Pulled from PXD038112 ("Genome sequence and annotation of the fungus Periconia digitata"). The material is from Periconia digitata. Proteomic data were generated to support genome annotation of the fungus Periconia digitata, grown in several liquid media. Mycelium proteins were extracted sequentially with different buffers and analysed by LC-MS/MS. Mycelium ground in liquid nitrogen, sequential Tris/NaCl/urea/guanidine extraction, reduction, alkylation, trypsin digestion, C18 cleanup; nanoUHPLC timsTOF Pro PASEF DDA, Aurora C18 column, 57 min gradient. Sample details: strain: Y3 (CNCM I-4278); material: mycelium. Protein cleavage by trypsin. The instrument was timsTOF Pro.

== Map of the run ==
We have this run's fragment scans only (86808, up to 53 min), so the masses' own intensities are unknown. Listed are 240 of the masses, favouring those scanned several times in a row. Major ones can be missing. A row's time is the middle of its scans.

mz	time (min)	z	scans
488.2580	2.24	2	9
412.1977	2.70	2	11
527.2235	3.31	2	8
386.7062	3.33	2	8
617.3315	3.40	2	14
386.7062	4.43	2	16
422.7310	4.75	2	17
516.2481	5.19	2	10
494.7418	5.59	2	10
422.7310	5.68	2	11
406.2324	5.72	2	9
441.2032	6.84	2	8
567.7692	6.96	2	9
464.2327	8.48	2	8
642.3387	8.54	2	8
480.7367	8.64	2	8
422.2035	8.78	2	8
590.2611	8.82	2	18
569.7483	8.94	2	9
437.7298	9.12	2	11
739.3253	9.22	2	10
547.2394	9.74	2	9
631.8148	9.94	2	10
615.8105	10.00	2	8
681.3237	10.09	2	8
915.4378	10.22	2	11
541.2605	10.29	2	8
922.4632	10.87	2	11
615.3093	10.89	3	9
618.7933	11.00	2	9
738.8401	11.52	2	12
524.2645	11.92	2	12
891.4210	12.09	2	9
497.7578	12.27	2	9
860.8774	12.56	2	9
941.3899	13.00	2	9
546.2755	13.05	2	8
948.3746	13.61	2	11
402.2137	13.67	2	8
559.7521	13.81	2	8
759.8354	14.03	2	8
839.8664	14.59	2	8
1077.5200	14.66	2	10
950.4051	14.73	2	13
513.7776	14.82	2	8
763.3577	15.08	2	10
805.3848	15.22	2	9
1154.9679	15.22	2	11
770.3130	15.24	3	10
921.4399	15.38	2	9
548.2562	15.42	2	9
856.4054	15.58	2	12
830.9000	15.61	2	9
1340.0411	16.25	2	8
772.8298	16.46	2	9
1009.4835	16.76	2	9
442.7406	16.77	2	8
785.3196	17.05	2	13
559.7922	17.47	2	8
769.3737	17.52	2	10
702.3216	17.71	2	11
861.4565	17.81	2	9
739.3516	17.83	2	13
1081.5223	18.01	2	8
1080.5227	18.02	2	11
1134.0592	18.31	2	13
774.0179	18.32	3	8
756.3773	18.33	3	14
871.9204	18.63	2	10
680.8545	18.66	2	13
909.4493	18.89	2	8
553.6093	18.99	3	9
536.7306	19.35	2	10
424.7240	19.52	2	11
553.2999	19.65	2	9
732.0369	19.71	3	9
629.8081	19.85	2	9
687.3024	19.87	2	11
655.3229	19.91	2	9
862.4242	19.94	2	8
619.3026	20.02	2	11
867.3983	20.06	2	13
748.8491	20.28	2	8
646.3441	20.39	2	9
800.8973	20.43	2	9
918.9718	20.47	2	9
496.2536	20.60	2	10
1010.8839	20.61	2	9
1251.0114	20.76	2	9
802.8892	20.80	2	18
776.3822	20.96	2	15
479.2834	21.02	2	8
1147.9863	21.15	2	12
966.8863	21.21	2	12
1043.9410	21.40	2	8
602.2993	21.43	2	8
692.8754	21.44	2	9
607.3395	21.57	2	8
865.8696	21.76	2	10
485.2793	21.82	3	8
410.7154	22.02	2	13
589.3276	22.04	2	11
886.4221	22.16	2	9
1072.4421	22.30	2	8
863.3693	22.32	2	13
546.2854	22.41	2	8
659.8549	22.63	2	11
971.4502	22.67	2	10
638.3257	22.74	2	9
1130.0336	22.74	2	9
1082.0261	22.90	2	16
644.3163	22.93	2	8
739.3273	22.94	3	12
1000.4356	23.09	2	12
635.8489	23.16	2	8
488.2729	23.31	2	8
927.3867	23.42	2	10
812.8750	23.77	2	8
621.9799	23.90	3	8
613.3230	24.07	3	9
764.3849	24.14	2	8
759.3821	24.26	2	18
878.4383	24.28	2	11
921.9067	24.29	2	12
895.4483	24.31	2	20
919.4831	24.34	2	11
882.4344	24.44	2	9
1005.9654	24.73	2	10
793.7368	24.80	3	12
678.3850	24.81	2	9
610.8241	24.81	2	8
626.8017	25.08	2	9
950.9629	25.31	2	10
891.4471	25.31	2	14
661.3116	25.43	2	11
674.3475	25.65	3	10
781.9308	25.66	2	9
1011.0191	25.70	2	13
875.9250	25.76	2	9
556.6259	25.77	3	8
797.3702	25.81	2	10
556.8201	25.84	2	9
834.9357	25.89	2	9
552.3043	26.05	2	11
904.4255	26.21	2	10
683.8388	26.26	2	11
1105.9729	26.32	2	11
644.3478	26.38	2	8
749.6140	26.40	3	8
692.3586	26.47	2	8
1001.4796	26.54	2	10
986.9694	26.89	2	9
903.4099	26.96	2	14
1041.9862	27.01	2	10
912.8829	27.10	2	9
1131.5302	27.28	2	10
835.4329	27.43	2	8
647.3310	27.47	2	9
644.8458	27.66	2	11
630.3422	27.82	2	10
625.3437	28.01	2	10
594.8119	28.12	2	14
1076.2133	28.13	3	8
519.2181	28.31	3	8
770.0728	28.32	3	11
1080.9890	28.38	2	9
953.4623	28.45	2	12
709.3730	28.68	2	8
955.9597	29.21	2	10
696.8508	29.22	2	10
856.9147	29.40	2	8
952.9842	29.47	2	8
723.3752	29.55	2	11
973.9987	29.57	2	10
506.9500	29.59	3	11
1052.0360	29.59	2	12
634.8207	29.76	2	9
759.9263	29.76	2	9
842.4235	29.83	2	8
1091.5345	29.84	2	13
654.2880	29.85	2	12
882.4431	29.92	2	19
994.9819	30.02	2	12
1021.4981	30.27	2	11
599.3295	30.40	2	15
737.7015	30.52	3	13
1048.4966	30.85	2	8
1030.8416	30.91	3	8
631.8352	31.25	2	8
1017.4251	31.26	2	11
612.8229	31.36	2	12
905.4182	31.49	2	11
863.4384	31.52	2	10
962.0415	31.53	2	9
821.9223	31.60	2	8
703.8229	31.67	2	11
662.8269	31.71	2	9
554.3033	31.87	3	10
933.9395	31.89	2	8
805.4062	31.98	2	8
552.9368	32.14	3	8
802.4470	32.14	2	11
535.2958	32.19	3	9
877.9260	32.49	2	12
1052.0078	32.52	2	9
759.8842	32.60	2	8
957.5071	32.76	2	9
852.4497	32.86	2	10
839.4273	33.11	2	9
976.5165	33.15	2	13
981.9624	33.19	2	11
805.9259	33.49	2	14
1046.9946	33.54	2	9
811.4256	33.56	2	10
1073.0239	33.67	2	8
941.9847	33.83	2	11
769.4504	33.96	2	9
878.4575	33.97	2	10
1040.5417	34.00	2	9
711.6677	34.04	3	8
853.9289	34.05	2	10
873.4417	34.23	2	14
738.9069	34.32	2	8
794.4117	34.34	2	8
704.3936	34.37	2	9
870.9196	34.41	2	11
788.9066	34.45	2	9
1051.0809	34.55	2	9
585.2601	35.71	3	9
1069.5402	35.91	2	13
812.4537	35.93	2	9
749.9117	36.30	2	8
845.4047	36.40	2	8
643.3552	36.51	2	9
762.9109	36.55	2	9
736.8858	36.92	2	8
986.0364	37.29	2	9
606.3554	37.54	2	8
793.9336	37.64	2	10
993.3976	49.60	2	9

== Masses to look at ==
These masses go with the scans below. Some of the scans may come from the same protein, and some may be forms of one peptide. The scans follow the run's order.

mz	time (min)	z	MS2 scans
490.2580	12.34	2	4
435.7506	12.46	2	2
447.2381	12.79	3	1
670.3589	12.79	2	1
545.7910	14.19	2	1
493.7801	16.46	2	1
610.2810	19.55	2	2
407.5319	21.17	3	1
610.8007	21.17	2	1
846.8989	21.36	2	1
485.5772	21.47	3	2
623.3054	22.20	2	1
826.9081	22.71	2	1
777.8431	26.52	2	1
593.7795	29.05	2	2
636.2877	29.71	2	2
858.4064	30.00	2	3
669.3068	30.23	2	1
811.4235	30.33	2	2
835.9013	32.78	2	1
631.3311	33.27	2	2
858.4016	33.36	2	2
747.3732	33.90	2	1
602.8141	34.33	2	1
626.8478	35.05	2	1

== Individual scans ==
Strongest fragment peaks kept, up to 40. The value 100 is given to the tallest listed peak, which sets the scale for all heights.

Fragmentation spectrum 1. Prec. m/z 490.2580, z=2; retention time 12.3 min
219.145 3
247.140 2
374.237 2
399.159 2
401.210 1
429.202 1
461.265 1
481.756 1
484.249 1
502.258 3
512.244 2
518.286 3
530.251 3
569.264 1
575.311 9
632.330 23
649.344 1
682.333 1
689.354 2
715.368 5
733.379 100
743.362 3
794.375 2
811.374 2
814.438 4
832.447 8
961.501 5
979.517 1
Annotated peaks: 733.38 y7, 247.14 b2, 715.37 y7-H2O, 219.15 a2, 481.76 precursor-NH3++, 979.52 precursor
Candidates:
#1 VFSNQSLGK, very low
Source protein: Amidohydrolase 3 domain-containing protein (PDIGIT_LOCUS7610, A0A9W4XJS8), if the peptide is right

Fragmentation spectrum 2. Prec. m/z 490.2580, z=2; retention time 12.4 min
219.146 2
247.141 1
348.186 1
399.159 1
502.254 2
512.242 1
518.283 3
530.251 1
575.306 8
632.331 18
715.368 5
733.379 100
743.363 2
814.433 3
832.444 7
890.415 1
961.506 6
Annotated peaks: 733.38 y7, 247.14 b2, 715.37 y7-H2O, 219.15 a2
Candidates:
#1 VFSNQSLGK, low
Source protein: Amidohydrolase 3 domain-containing protein (PDIGIT_LOCUS7610, A0A9W4XJS8), if the peptide is right

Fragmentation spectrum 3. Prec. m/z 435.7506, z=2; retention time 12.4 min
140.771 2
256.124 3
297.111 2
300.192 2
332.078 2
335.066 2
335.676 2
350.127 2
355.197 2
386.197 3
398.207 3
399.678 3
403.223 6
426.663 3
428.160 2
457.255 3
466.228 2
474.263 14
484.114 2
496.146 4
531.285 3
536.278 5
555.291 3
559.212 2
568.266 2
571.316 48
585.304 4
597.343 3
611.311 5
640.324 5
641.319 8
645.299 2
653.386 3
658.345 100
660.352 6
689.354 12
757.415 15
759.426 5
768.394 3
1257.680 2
Annotated peaks: 403.22 y3, 474.26 y4, 571.32 y5, 658.35 y6, 757.42 y7, 300.19 b3, 386.20 y3-NH3, 641.32 y6-NH3, 355.20 VSPA internal
Candidates:
#1 LVSPAVER, very high
Source protein: Aminopeptidase (PDIGIT_LOCUS3962, A0A9W4U7V8)

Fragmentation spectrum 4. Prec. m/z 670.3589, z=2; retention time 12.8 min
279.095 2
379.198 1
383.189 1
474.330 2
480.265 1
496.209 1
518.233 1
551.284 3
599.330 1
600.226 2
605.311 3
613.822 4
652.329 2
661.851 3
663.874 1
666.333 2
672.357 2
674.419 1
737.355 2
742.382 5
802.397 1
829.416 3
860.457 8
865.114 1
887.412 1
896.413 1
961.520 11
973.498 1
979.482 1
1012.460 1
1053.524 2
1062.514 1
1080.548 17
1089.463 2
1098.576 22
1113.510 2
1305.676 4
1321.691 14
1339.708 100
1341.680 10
Annotated peaks: 474.33 y4, 674.42 y6, 860.46 y8, 961.52 y9, 1098.58 y10, 613.82 y11++, 480.27 b4, 666.33 b6, 737.36 b7, 979.48 b9, 1080.55 b10, 605.31 y11-NH3++, 1062.51 b10-H2O, 661.85 precursor-NH3++
Candidates:
#1 IQHTGEAELTIK, very high
Source protein: Aminopeptidase (PDIGIT_LOCUS3962, A0A9W4U7V8)

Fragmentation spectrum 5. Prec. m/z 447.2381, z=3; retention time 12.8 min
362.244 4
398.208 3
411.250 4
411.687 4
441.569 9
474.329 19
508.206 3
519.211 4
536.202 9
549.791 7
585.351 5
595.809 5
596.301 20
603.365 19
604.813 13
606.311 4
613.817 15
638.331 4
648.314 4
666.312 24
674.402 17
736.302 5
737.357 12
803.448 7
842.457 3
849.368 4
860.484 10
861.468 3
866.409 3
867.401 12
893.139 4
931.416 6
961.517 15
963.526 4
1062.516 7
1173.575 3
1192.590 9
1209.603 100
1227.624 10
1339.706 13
The same neutral mass as scan 4, at another charge and at about the same time. Recurring here: that scan's b7, y4, y9 and y11++.
Annotated peaks: 474.33 y4, 603.37 y5, 674.40 y6, 803.45 y7, 860.48 y8, 961.52 y9, 549.79 y10++, 613.82 y11++, 666.31 b6, 737.36 b7, 866.41 b8, 585.35 y5-H2O, 842.46 y8-H2O, 1209.60 y11-NH3, 604.81 y11-H2O++, 648.31 b6-H2O, 849.37 b8-NH3, 1062.52 b10-H2O, 441.57 precursor-NH3+++
Candidates:
#1 IQHTGEAELTIK, very high
Source protein: Aminopeptidase (PDIGIT_LOCUS3962, A0A9W4U7V8)

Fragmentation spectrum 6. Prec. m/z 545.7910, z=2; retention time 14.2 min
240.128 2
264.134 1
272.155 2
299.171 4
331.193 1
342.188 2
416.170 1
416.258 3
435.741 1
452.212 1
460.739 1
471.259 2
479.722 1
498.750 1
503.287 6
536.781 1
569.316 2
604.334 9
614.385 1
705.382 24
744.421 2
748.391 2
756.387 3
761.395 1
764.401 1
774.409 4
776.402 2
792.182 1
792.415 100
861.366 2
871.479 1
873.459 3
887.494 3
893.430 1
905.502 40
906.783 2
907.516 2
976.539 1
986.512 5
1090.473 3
Annotated peaks: 416.26 y4, 503.29 y5, 604.33 y6, 705.38 y7, 792.42 y8, 905.50 y9, 976.54 y10, 299.17 b3, 774.41 y8-H2O, 887.49 y9-H2O, 536.78 precursor-H2O++
Candidates:
#1 NALSTTSGLAR, very high
Source protein: Imidazoleglycerol-phosphate dehydratase (PDIGIT_LOCUS7003, A0A9W4XQN9)

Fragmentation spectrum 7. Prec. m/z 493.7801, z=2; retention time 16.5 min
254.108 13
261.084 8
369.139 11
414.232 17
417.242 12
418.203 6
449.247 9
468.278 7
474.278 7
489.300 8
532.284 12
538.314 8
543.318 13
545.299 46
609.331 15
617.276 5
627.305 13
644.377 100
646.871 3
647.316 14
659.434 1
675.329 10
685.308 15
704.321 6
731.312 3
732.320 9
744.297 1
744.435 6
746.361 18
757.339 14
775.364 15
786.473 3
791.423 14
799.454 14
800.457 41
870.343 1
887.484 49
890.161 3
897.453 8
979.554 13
Annotated peaks: 417.24 y3, 545.30 y5, 800.46 y8, 887.48 y9
Candidates:
#1 VSGVVAGELR, very high
Source protein: Large ribosomal subunit protein uL14m (PDIGIT_LOCUS10495, A0A9W4XMU5)

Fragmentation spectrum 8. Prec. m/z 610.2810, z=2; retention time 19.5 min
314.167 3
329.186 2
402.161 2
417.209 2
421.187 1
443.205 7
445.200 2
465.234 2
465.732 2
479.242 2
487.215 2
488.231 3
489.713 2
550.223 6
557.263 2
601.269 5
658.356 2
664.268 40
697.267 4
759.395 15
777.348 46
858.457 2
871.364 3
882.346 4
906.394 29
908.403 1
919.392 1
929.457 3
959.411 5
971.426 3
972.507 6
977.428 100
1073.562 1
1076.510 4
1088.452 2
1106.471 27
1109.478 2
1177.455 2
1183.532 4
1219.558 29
Annotated peaks: 421.19 y3, 550.22 y4, 664.27 y5, 777.35 y6, 906.39 y7, 977.43 y8, 1106.47 y9, 314.17 b3, 443.21 b4, 959.41 y8-H2O, 1088.45 y9-H2O, 601.27 precursor-H2O++, 1219.56 precursor
Candidates:
#1 IEAELNEMDR, very high
Source protein: Peroxisomal targeting signal receptor (PDIGIT_LOCUS1747, A0A9W4U3Y7)

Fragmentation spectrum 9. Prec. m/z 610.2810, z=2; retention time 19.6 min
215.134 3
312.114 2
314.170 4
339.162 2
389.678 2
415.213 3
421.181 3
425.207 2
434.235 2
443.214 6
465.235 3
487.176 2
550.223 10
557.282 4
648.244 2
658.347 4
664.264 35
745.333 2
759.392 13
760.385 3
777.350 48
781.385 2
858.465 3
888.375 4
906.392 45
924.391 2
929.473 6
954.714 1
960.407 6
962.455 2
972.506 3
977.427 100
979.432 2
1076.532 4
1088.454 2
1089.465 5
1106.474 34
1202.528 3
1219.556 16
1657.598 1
The same precursor as scan 8 and at about the same time. Recurring here: that scan's b4, y3, y4, y5, y6, y7, y8 and y9.
Annotated peaks: 421.18 y3, 550.22 y4, 664.26 y5, 777.35 y6, 906.39 y7, 977.43 y8, 1106.47 y9, 314.17 b3, 443.21 b4, 888.38 y7-H2O, 960.41 y8-NH3, 1088.45 y9-H2O, 1089.47 y9-NH3, 425.21 b4-H2O, 781.39 b7-H2O, 215.13 a2, 415.21 a4, 1219.56 precursor
Candidates:
#1 IEAELNEMDR, very high
Source protein: Peroxisomal targeting signal receptor (PDIGIT_LOCUS1747, A0A9W4U3Y7)

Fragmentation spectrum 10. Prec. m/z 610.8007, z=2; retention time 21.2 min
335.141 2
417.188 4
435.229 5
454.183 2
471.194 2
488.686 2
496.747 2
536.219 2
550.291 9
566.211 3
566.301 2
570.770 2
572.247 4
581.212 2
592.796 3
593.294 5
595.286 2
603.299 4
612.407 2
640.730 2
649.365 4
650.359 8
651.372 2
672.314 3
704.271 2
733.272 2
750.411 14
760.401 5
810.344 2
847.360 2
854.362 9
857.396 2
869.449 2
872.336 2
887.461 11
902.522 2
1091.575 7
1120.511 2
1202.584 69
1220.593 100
Annotated peaks: 550.29 y4, 649.37 y5, 750.41 y6, 887.46 y7, 1091.58 y9, 471.19 b4, 572.25 b5, 869.45 y7-H2O, 435.23 y7-H2O++, 1220.59 precursor
Candidates:
#1 EGFHTVVFER, very high
Source protein: Aminopeptidase (PDIGIT_LOCUS3962, A0A9W4U7V8)

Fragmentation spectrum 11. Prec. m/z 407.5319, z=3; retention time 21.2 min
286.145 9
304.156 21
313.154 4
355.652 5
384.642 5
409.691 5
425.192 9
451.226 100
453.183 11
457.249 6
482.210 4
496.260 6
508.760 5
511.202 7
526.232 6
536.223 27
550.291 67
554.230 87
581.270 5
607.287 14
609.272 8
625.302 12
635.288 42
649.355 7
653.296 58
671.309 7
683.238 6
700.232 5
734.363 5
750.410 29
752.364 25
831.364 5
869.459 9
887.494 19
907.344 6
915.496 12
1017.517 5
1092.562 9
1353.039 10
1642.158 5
The same neutral mass as scan 10, in a different charge state and at about the same time. Shared peaks include that scan's y4, y5 and y6.
Annotated peaks: 304.16 y2, 451.23 y3, 550.29 y4, 649.36 y5, 750.41 y6, 671.31 b6, 286.15 y2-H2O, 869.46 y7-H2O, 1017.52 y8-NH3, 508.76 y8-H2O++, 453.18 b4-H2O, 554.23 b5-H2O, 653.30 b6-H2O, 752.36 b7-H2O
Candidates:
#1 EGFHTVVFER, high
Source protein: Aminopeptidase (PDIGIT_LOCUS3962, A0A9W4U7V8)

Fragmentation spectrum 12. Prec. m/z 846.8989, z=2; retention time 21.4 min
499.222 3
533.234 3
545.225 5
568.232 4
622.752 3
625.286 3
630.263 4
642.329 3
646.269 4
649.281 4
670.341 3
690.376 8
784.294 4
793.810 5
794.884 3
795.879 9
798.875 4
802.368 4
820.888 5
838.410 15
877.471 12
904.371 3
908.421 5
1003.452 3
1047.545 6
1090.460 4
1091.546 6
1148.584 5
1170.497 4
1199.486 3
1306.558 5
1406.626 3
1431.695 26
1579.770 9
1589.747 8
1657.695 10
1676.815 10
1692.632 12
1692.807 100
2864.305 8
Annotated peaks: 690.38 y7, 1047.55 y11, 1148.58 y12, 1431.70 y15, 545.23 b5, 646.27 b6, 904.37 b9, 1003.45 b10, 1090.46 b11, 838.41 precursor-NH3++, 1692.81 precursor
Candidates:
#1 NFGPETGNSVSISAANK, high
Source protein: Large ribosomal subunit protein uL14m (PDIGIT_LOCUS10495, A0A9W4XMU5)

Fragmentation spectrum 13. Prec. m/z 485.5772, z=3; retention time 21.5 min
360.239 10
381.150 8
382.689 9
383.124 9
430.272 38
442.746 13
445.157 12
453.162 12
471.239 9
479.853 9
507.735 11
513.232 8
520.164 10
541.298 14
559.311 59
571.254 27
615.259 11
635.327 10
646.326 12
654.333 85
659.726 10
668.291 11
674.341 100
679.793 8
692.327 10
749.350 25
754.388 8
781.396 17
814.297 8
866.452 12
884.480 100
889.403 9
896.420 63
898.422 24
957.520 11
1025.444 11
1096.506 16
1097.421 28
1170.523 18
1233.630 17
Annotated peaks: 430.27 y4, 559.31 y5, 674.34 y6, 884.48 y8, 442.75 y8++, 654.33 y13++, 571.25 b6, 781.40 b8, 896.42 b9, 1025.44 b10, 513.23 b10++, 1096.51 b11, 541.30 y5-H2O, 866.45 y8-H2O, 1233.63 y12-NH3
Candidates:
#1 FGSAHAPLDEALAR, high
Source protein: Imidazoleglycerol-phosphate dehydratase (PDIGIT_LOCUS7003, A0A9W4XQN9)

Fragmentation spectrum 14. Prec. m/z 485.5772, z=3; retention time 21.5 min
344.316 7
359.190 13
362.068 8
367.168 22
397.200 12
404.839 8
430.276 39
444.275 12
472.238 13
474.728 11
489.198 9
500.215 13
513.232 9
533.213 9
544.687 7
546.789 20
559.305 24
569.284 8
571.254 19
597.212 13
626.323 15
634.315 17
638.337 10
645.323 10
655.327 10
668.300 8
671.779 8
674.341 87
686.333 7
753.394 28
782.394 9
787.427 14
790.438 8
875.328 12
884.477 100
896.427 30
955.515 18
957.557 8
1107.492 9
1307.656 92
The same precursor as scan 13 and at about the same time. Recurring here: that scan's b6, b9, b10++, y4, y5, y6 and y8.
Annotated peaks: 430.28 y4, 559.31 y5, 674.34 y6, 787.43 y7, 884.48 y8, 955.52 y9, 546.79 y10++, 1307.66 y13, 500.22 b5, 571.25 b6, 668.30 b7, 896.43 b9, 513.23 b10++, 645.32 y13-H2O++, 367.17 SAHA internal
Candidates:
#1 FGSAHAPLDEALAR, very high
Source protein: Imidazoleglycerol-phosphate dehydratase (PDIGIT_LOCUS7003, A0A9W4XQN9)

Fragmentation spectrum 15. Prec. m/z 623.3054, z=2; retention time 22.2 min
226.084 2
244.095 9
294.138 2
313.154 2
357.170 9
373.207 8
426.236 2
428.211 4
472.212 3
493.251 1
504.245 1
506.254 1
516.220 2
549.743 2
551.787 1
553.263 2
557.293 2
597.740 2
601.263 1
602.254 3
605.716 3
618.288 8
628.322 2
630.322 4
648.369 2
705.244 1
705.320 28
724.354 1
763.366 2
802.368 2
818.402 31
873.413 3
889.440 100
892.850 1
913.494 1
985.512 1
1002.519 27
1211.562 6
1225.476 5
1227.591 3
Annotated peaks: 373.21 y3, 504.25 y4, 618.29 y5, 705.32 y6, 818.40 y7, 889.44 y8, 1002.52 y9, 244.10 b2, 357.17 b3, 428.21 b4, 628.32 b6, 873.41 b8, 601.26 y5-NH3, 493.25 y9-NH3++, 226.08 b2-H2O, 724.35 b7-H2O
Candidates:
#1 DQIALSNMPEK, very high
Source protein: Aminopeptidase (PDIGIT_LOCUS3962, A0A9W4U7V8)

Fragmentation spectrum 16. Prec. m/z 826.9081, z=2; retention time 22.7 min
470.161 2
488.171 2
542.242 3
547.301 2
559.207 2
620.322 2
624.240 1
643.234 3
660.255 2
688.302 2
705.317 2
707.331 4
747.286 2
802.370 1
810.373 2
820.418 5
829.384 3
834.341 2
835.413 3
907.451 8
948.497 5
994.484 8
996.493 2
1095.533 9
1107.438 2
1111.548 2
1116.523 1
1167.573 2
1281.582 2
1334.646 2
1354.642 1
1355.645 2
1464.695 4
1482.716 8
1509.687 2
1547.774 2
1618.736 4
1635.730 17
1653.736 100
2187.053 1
Annotated peaks: 620.32 y6, 835.41 y8, 948.50 y9, 1111.55 y10, 1354.64 y12, 1482.72 y13, 705.32 b6, 1334.65 b12, 1464.70 y13-H2O, 1116.52 b10-H2O, 1355.65 y12 M+1
Candidates:
#1 AVQNEYLNTTSIDGK, high
Source protein: Aminopeptidase (PDIGIT_LOCUS3962, A0A9W4U7V8)
Likely co-fragmented peptide: GSGGNDATSSLC[Carbamidomethyl]SALEK (2+), giving 488.17 b6, 559.21 b7, 660.26 b8, 707.33 y6, 747.29 b9, 820.42 y7, 907.45 y8, 994.48 y9, 1095.53 y10, 1107.44 b12, 1509.69 y15

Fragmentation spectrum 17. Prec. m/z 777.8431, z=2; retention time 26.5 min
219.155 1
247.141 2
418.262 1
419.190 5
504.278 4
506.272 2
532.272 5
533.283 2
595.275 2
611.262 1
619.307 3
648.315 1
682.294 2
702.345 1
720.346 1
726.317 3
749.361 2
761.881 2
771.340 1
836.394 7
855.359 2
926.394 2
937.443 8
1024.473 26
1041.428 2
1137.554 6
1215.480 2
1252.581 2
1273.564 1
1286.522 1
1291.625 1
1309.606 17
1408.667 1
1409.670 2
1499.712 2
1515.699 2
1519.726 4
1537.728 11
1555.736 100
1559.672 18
Annotated peaks: 595.28 y5, 726.32 y6, 855.36 y7, 926.39 y8, 1041.43 y9, 1215.48 y11, 611.26 b6-H2O, 682.29 b7-H2O
Candidates:
#1 EPLSSDAEMGFTDR, high
Source protein: Peroxisomal targeting signal receptor (PDIGIT_LOCUS1747, A0A9W4U3Y7)

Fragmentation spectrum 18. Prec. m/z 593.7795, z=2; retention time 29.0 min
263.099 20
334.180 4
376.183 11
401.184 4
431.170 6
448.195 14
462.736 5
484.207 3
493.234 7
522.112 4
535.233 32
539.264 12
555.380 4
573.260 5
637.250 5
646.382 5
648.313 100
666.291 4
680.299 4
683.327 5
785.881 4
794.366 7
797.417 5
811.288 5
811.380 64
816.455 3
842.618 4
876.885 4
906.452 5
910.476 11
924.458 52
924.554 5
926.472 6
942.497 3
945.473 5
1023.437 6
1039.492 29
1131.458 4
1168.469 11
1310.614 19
Annotated peaks: 448.20 y4, 535.23 y5, 648.31 y6, 811.38 y7, 924.46 y8, 462.74 y8++, 1039.49 y9, 263.10 b2, 376.18 b3, 431.17 y4-NH3, 794.37 y7-NH3, 906.45 y8-H2O
Candidates:
#1 FDLYISGEDK, very high
Source protein: Aminopeptidase (PDIGIT_LOCUS3962, A0A9W4U7V8)

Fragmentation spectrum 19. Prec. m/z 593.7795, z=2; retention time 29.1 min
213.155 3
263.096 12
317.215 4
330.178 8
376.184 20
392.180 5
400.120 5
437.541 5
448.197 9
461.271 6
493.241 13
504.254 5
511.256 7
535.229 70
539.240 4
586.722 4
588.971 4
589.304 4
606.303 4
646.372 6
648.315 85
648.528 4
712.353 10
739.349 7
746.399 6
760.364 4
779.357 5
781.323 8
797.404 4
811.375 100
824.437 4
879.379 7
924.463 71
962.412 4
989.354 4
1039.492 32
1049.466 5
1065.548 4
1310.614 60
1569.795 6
The same precursor as scan 18 and at about the same time. Shared peaks include that scan's b2, b3, y4, y5, y6, y7, y8 and y9.
Annotated peaks: 448.20 y4, 535.23 y5, 648.32 y6, 811.38 y7, 924.46 y8, 1039.49 y9, 263.10 b2, 376.18 b3, 539.24 b4, 739.35 b6, 392.18 DLY internal
Candidates:
#1 FDLYISGEDK, very high
Source protein: Aminopeptidase (PDIGIT_LOCUS3962, A0A9W4U7V8)

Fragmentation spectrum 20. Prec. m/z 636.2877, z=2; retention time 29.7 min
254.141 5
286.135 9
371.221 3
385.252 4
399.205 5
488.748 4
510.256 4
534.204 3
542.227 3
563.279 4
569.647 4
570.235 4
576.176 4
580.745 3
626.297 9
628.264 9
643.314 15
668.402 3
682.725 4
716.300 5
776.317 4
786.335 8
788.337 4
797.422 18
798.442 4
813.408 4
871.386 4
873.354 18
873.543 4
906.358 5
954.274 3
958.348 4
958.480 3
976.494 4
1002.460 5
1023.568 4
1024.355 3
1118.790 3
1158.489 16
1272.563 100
Annotated peaks: 626.30 y5, 786.34 y6, 873.35 y7, 1158.49 y10, 286.14 b3, 906.36 b8, 542.23 y9-H2O++, 628.26 b6-H2O, 534.20 C[Carbamidomethyl]EMI internal
Candidates:
#1 IGDLSC[Carbamidomethyl]EMIPH, very high
Source protein: Imidazoleglycerol-phosphate dehydratase (PDIGIT_LOCUS7003, A0A9W4XQN9)

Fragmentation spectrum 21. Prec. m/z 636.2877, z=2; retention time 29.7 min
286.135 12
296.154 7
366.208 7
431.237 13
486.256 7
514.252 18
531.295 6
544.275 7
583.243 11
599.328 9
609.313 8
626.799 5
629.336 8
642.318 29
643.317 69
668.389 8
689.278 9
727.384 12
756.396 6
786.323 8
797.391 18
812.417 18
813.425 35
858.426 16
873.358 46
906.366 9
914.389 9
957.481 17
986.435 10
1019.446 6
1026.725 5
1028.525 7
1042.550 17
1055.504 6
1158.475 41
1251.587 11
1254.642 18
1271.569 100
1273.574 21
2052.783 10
The same precursor as scan 20 and at about the same time. Recurring here: scan 20's b3, b8, y6, y7 and y10.
Annotated peaks: 366.21 y3, 786.32 y6, 873.36 y7, 986.44 y8, 1158.48 y10, 286.14 b3, 486.26 b5, 906.37 b8, 1019.45 b9, 1271.57 precursor
Candidates:
#1 IGDLSC[Carbamidomethyl]EMIPH, very high
Source protein: Imidazoleglycerol-phosphate dehydratase (PDIGIT_LOCUS7003, A0A9W4XQN9)

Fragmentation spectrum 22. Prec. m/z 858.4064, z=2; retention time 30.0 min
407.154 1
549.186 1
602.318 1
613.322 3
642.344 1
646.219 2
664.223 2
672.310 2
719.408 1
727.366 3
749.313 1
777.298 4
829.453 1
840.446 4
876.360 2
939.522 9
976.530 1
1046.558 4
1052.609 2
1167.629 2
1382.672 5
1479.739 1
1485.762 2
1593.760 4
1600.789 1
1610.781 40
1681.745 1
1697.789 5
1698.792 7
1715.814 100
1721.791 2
Annotated peaks: 613.32 y5, 727.37 y6, 840.45 y7, 939.52 y8, 1052.61 y9, 1167.63 y10, 1485.76 y13, 1600.79 y14, 549.19 b5, 664.22 b6, 777.30 b7, 876.36 b8, 646.22 b6-H2O, 1715.81 precursor
Candidates:
#1 DDGFNDIVLNSHEIK, very high
Source protein: Aminopeptidase (PDIGIT_LOCUS3962, A0A9W4U7V8)

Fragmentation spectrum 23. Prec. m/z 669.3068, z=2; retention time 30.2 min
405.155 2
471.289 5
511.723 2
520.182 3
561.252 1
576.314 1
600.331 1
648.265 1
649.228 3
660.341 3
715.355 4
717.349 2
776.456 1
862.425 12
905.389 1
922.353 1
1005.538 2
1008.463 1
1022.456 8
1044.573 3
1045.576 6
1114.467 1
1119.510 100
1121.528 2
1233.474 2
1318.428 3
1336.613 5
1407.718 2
Annotated peaks: 471.29 y4, 600.33 y5, 715.36 y6, 862.43 y7, 1022.46 y8, 1119.51 y9, 405.16 FPC[Carbamidomethyl] internal, 520.18 PC[Carbamidomethyl]FD internal, 649.23 PC[Carbamidomethyl]FDE internal
Candidates:
#1 AFPC[Carbamidomethyl]FDEPNLK, very high
Source protein: Aminopeptidase (PDIGIT_LOCUS3962, A0A9W4U7V8)

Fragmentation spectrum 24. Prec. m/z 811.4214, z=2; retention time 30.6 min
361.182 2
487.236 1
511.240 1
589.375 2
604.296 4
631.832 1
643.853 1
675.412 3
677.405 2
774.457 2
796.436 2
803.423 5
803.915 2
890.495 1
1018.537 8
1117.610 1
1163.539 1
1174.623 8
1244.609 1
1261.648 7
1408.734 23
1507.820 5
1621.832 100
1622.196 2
Annotated peaks: 675.41 y6, 774.46 y7, 1018.54 y9, 1117.61 y10, 1174.62 y11, 1261.65 y12, 1408.73 y13, 1507.82 y14, 361.18 b3, 1163.54 b11, 487.24 b5-H2O, 1621.83 precursor
Candidates:
#1 NVFSGVEDVSEALKK, very high
Source protein: Aminopeptidase (PDIGIT_LOCUS3962, A0A9W4U7V8)

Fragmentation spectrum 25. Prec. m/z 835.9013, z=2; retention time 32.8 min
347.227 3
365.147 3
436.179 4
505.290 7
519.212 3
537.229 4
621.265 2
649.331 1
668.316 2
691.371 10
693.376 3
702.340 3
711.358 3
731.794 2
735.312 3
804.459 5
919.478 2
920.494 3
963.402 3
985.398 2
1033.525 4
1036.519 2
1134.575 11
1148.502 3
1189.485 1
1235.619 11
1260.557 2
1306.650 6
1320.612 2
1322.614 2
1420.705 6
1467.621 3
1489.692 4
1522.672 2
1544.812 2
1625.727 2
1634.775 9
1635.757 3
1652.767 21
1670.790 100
Annotated peaks: 347.23 y3, 505.29 y5, 691.37 y6, 804.46 y7, 919.48 y8, 1033.53 y9, 1134.58 y10, 1235.62 y11, 1306.65 y12, 1420.71 y13, 365.15 b3, 436.18 b4, 537.23 b5, 702.34 y13-NH3++, 1489.69 y14-H2O, 519.21 b5-H2O, 963.40 b9-NH3, 1148.50 b10-H2O, 1670.79 precursor
Candidates:
#1 YSNATTNDLWSALSK, very high
Source protein: Aminopeptidase (PDIGIT_LOCUS3962, A0A9W4U7V8)

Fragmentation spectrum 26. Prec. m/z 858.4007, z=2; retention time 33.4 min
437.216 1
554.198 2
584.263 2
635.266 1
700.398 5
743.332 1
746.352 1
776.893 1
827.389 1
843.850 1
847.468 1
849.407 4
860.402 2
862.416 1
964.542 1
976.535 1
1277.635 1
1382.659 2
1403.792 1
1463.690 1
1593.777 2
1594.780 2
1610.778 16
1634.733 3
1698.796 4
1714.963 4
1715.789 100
Annotated peaks: 700.40 y7, 847.47 y8, 1277.64 y12, 554.20 b4, 1715.79 precursor
Candidates:
#1 DHWDSDIFPTLAGNK, high
Source protein: Aminopeptidase (PDIGIT_LOCUS3962, A0A9W4U7V8)

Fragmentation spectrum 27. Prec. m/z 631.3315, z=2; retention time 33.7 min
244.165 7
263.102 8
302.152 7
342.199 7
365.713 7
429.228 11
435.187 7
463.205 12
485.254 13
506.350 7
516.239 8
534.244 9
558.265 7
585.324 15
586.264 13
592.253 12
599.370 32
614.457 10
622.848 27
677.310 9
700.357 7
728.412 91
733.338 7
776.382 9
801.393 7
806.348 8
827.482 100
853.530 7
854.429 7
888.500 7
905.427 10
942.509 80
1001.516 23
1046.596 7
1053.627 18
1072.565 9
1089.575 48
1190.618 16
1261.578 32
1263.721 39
Annotated peaks: 244.17 y2, 599.37 y5, 728.41 y6, 827.48 y7, 942.51 y8, 1089.58 y9, 1190.62 y10, 435.19 b4, 534.24 b5, 776.38 b7, 905.43 b8, 1072.57 y9-NH3, 302.15 b3-H2O, 516.24 b5-H2O, 263.10 FD internal, 342.20 VEL internal, 485.25 ELEI internal
Candidates:
#1 ATFDVELEIPK, very high
Source protein: Aminopeptidase (PDIGIT_LOCUS3962, A0A9W4U7V8)

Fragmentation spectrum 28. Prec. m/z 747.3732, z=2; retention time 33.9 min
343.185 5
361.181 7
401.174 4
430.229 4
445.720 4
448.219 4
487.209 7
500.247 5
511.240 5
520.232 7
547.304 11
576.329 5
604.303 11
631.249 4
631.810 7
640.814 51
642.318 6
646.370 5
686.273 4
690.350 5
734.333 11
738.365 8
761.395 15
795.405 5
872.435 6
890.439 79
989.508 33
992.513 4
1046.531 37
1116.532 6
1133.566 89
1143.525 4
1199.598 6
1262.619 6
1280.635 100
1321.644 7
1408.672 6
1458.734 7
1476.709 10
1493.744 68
Against scan 24, the neutral mass is about 128.10 Da lighter. Recurring here: scan 24's b3. Shifted by that mass: scan 24's y6 to 547.30 (y5 here), y7 to 646.37 (y6 here), y9 to 890.44 (y8 here), y10 to 989.51 (y9 here), y11 to 1046.53 (y10 here).
Annotated peaks: 547.30 y5, 646.37 y6, 761.40 y7, 890.44 y8, 445.72 y8++, 989.51 y9, 1046.53 y10, 1133.57 y11, 1280.64 y12, 640.81 y12++, 690.35 y13++, 361.18 b3, 448.22 b4, 604.30 b6, 872.44 y8-H2O, 1116.53 y11-NH3, 1262.62 y12-H2O, 631.81 y12-H2O++, 738.37 precursor-H2O++, 1493.74 precursor
Candidates:
#1 NVFSGVEDVSEALK, very high
Source protein: Aminopeptidase (PDIGIT_LOCUS3962, A0A9W4U7V8)

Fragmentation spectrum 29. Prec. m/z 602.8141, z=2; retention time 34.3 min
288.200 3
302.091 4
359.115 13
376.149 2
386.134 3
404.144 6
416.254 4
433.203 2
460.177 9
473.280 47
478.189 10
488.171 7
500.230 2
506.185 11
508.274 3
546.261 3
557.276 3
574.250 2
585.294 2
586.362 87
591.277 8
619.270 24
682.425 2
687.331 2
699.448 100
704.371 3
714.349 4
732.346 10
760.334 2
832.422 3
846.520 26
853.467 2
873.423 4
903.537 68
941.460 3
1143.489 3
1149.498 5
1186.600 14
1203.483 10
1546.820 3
Annotated peaks: 288.20 y2, 416.25 y3, 473.28 y4, 586.36 y5, 699.45 y6, 846.52 y7, 903.54 y8, 302.09 b3, 359.12 b4, 506.19 b5, 619.27 b6, 732.35 b7, 682.43 y6-NH3, 508.27 y9-NH3++, 488.17 b5-H2O, 714.35 b7-H2O, 478.19 a5, 591.28 a6
Candidates:
#1 DGEGFLIGQLR, very high
Source protein: Aminopeptidase (PDIGIT_LOCUS3962, A0A9W4U7V8)

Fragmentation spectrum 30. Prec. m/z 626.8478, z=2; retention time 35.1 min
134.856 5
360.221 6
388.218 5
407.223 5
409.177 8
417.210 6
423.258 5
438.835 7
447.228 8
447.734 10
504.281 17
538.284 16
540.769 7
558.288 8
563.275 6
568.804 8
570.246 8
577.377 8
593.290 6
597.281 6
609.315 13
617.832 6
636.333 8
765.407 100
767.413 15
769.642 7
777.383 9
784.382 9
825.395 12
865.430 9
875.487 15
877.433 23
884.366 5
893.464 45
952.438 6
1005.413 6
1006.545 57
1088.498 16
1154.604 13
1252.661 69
Annotated peaks: 423.26 y3, 538.28 y4, 609.32 y5, 765.41 y7, 893.46 y8, 447.23 y8++, 1006.55 y9, 360.22 b3, 568.80 y10-NH3++, 617.83 precursor-H2O++
Candidates:
#1 VFLQGVADYLK, very high
Source protein: Aminopeptidase (PDIGIT_LOCUS3962, A0A9W4U7V8)

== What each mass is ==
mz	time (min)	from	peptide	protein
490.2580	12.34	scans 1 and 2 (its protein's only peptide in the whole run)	VFSNQSLGK (uncertain)	Amidohydrolase 3 domain-containing protein (A0A9W4XJS8), if the peptide is right (rests on one peptide)
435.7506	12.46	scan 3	LVSPAVER	Aminopeptidase (A0A9W4U7V8)
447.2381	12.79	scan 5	IQHTGEAELTIK	Aminopeptidase (A0A9W4U7V8)
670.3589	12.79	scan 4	IQHTGEAELTIK	Aminopeptidase (A0A9W4U7V8)
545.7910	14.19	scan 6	NALSTTSGLAR	Imidazoleglycerol-phosphate dehydratase (A0A9W4XQN9)
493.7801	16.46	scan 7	VSGVVAGELR	Large ribosomal subunit protein uL14m (A0A9W4XMU5)
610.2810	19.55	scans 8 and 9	IEAELNEMDR	Peroxisomal targeting signal receptor (A0A9W4U3Y7)
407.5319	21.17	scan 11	EGFHTVVFER	Aminopeptidase (A0A9W4U7V8)
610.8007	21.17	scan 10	EGFHTVVFER	Aminopeptidase (A0A9W4U7V8)
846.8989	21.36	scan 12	NFGPETGNSVSISAANK	Large ribosomal subunit protein uL14m (A0A9W4XMU5)
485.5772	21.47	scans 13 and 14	FGSAHAPLDEALAR	Imidazoleglycerol-phosphate dehydratase (A0A9W4XQN9)
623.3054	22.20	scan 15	DQIALSNMPEK	Aminopeptidase (A0A9W4U7V8)
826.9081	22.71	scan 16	AVQNEYLNTTSIDGK	Aminopeptidase (A0A9W4U7V8)
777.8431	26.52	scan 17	EPLSSDAEMGFTDR	Peroxisomal targeting signal receptor (A0A9W4U3Y7)
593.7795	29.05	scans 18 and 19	FDLYISGEDK	Aminopeptidase (A0A9W4U7V8)
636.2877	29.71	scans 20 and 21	IGDLSC[Carbamidomethyl]EMIPH	Imidazoleglycerol-phosphate dehydratase (A0A9W4XQN9)
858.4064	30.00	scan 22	DDGFNDIVLNSHEIK	Aminopeptidase (A0A9W4U7V8)
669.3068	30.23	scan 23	AFPC[Carbamidomethyl]FDEPNLK	Aminopeptidase (A0A9W4U7V8)
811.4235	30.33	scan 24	NVFSGVEDVSEALKK	Aminopeptidase (A0A9W4U7V8)
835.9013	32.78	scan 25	YSNATTNDLWSALSK	Aminopeptidase (A0A9W4U7V8)
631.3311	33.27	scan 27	ATFDVELEIPK	Aminopeptidase (A0A9W4U7V8)
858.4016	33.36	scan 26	DHWDSDIFPTLAGNK	Aminopeptidase (A0A9W4U7V8)
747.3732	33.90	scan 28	NVFSGVEDVSEALK	Aminopeptidase (A0A9W4U7V8)
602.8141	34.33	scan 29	DGEGFLIGQLR	Aminopeptidase (A0A9W4U7V8)
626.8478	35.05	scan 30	VFLQGVADYLK	Aminopeptidase (A0A9W4U7V8)

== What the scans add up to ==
- Scans 3, 4, 5, 10, 11, 15, 16, 18, 19, 22, 23, 24, 25, 26, 27, 28, 29 and 30: 15 peptides of Aminopeptidase (PDIGIT_LOCUS3962, A0A9W4U7V8). These scans cover residues 45-59, 94-105, 154-186, 194-203, 427-437, 441-455, 629-643, 648-655, 662-672, 695-704, 730-744 and 800-814 of its 885 residues.
- Scans 6, 13, 14, 20 and 21: 3 peptides of Imidazoleglycerol-phosphate dehydratase (PDIGIT_LOCUS7003, A0A9W4XQN9). These scans cover residues 114-138 and 160-170 of its 230 residues.
- Scans 7 and 12: 2 peptides of Large ribosomal subunit protein uL14m (PDIGIT_LOCUS10495, A0A9W4XMU5). These scans cover residues 46-62 and 109-118 of its 133 residues.
- Scans 8, 9 and 17: 2 peptides of Peroxisomal targeting signal receptor (PDIGIT_LOCUS1747, A0A9W4U3Y7). These scans cover residues 235-244 and 400-413 of its 616 residues.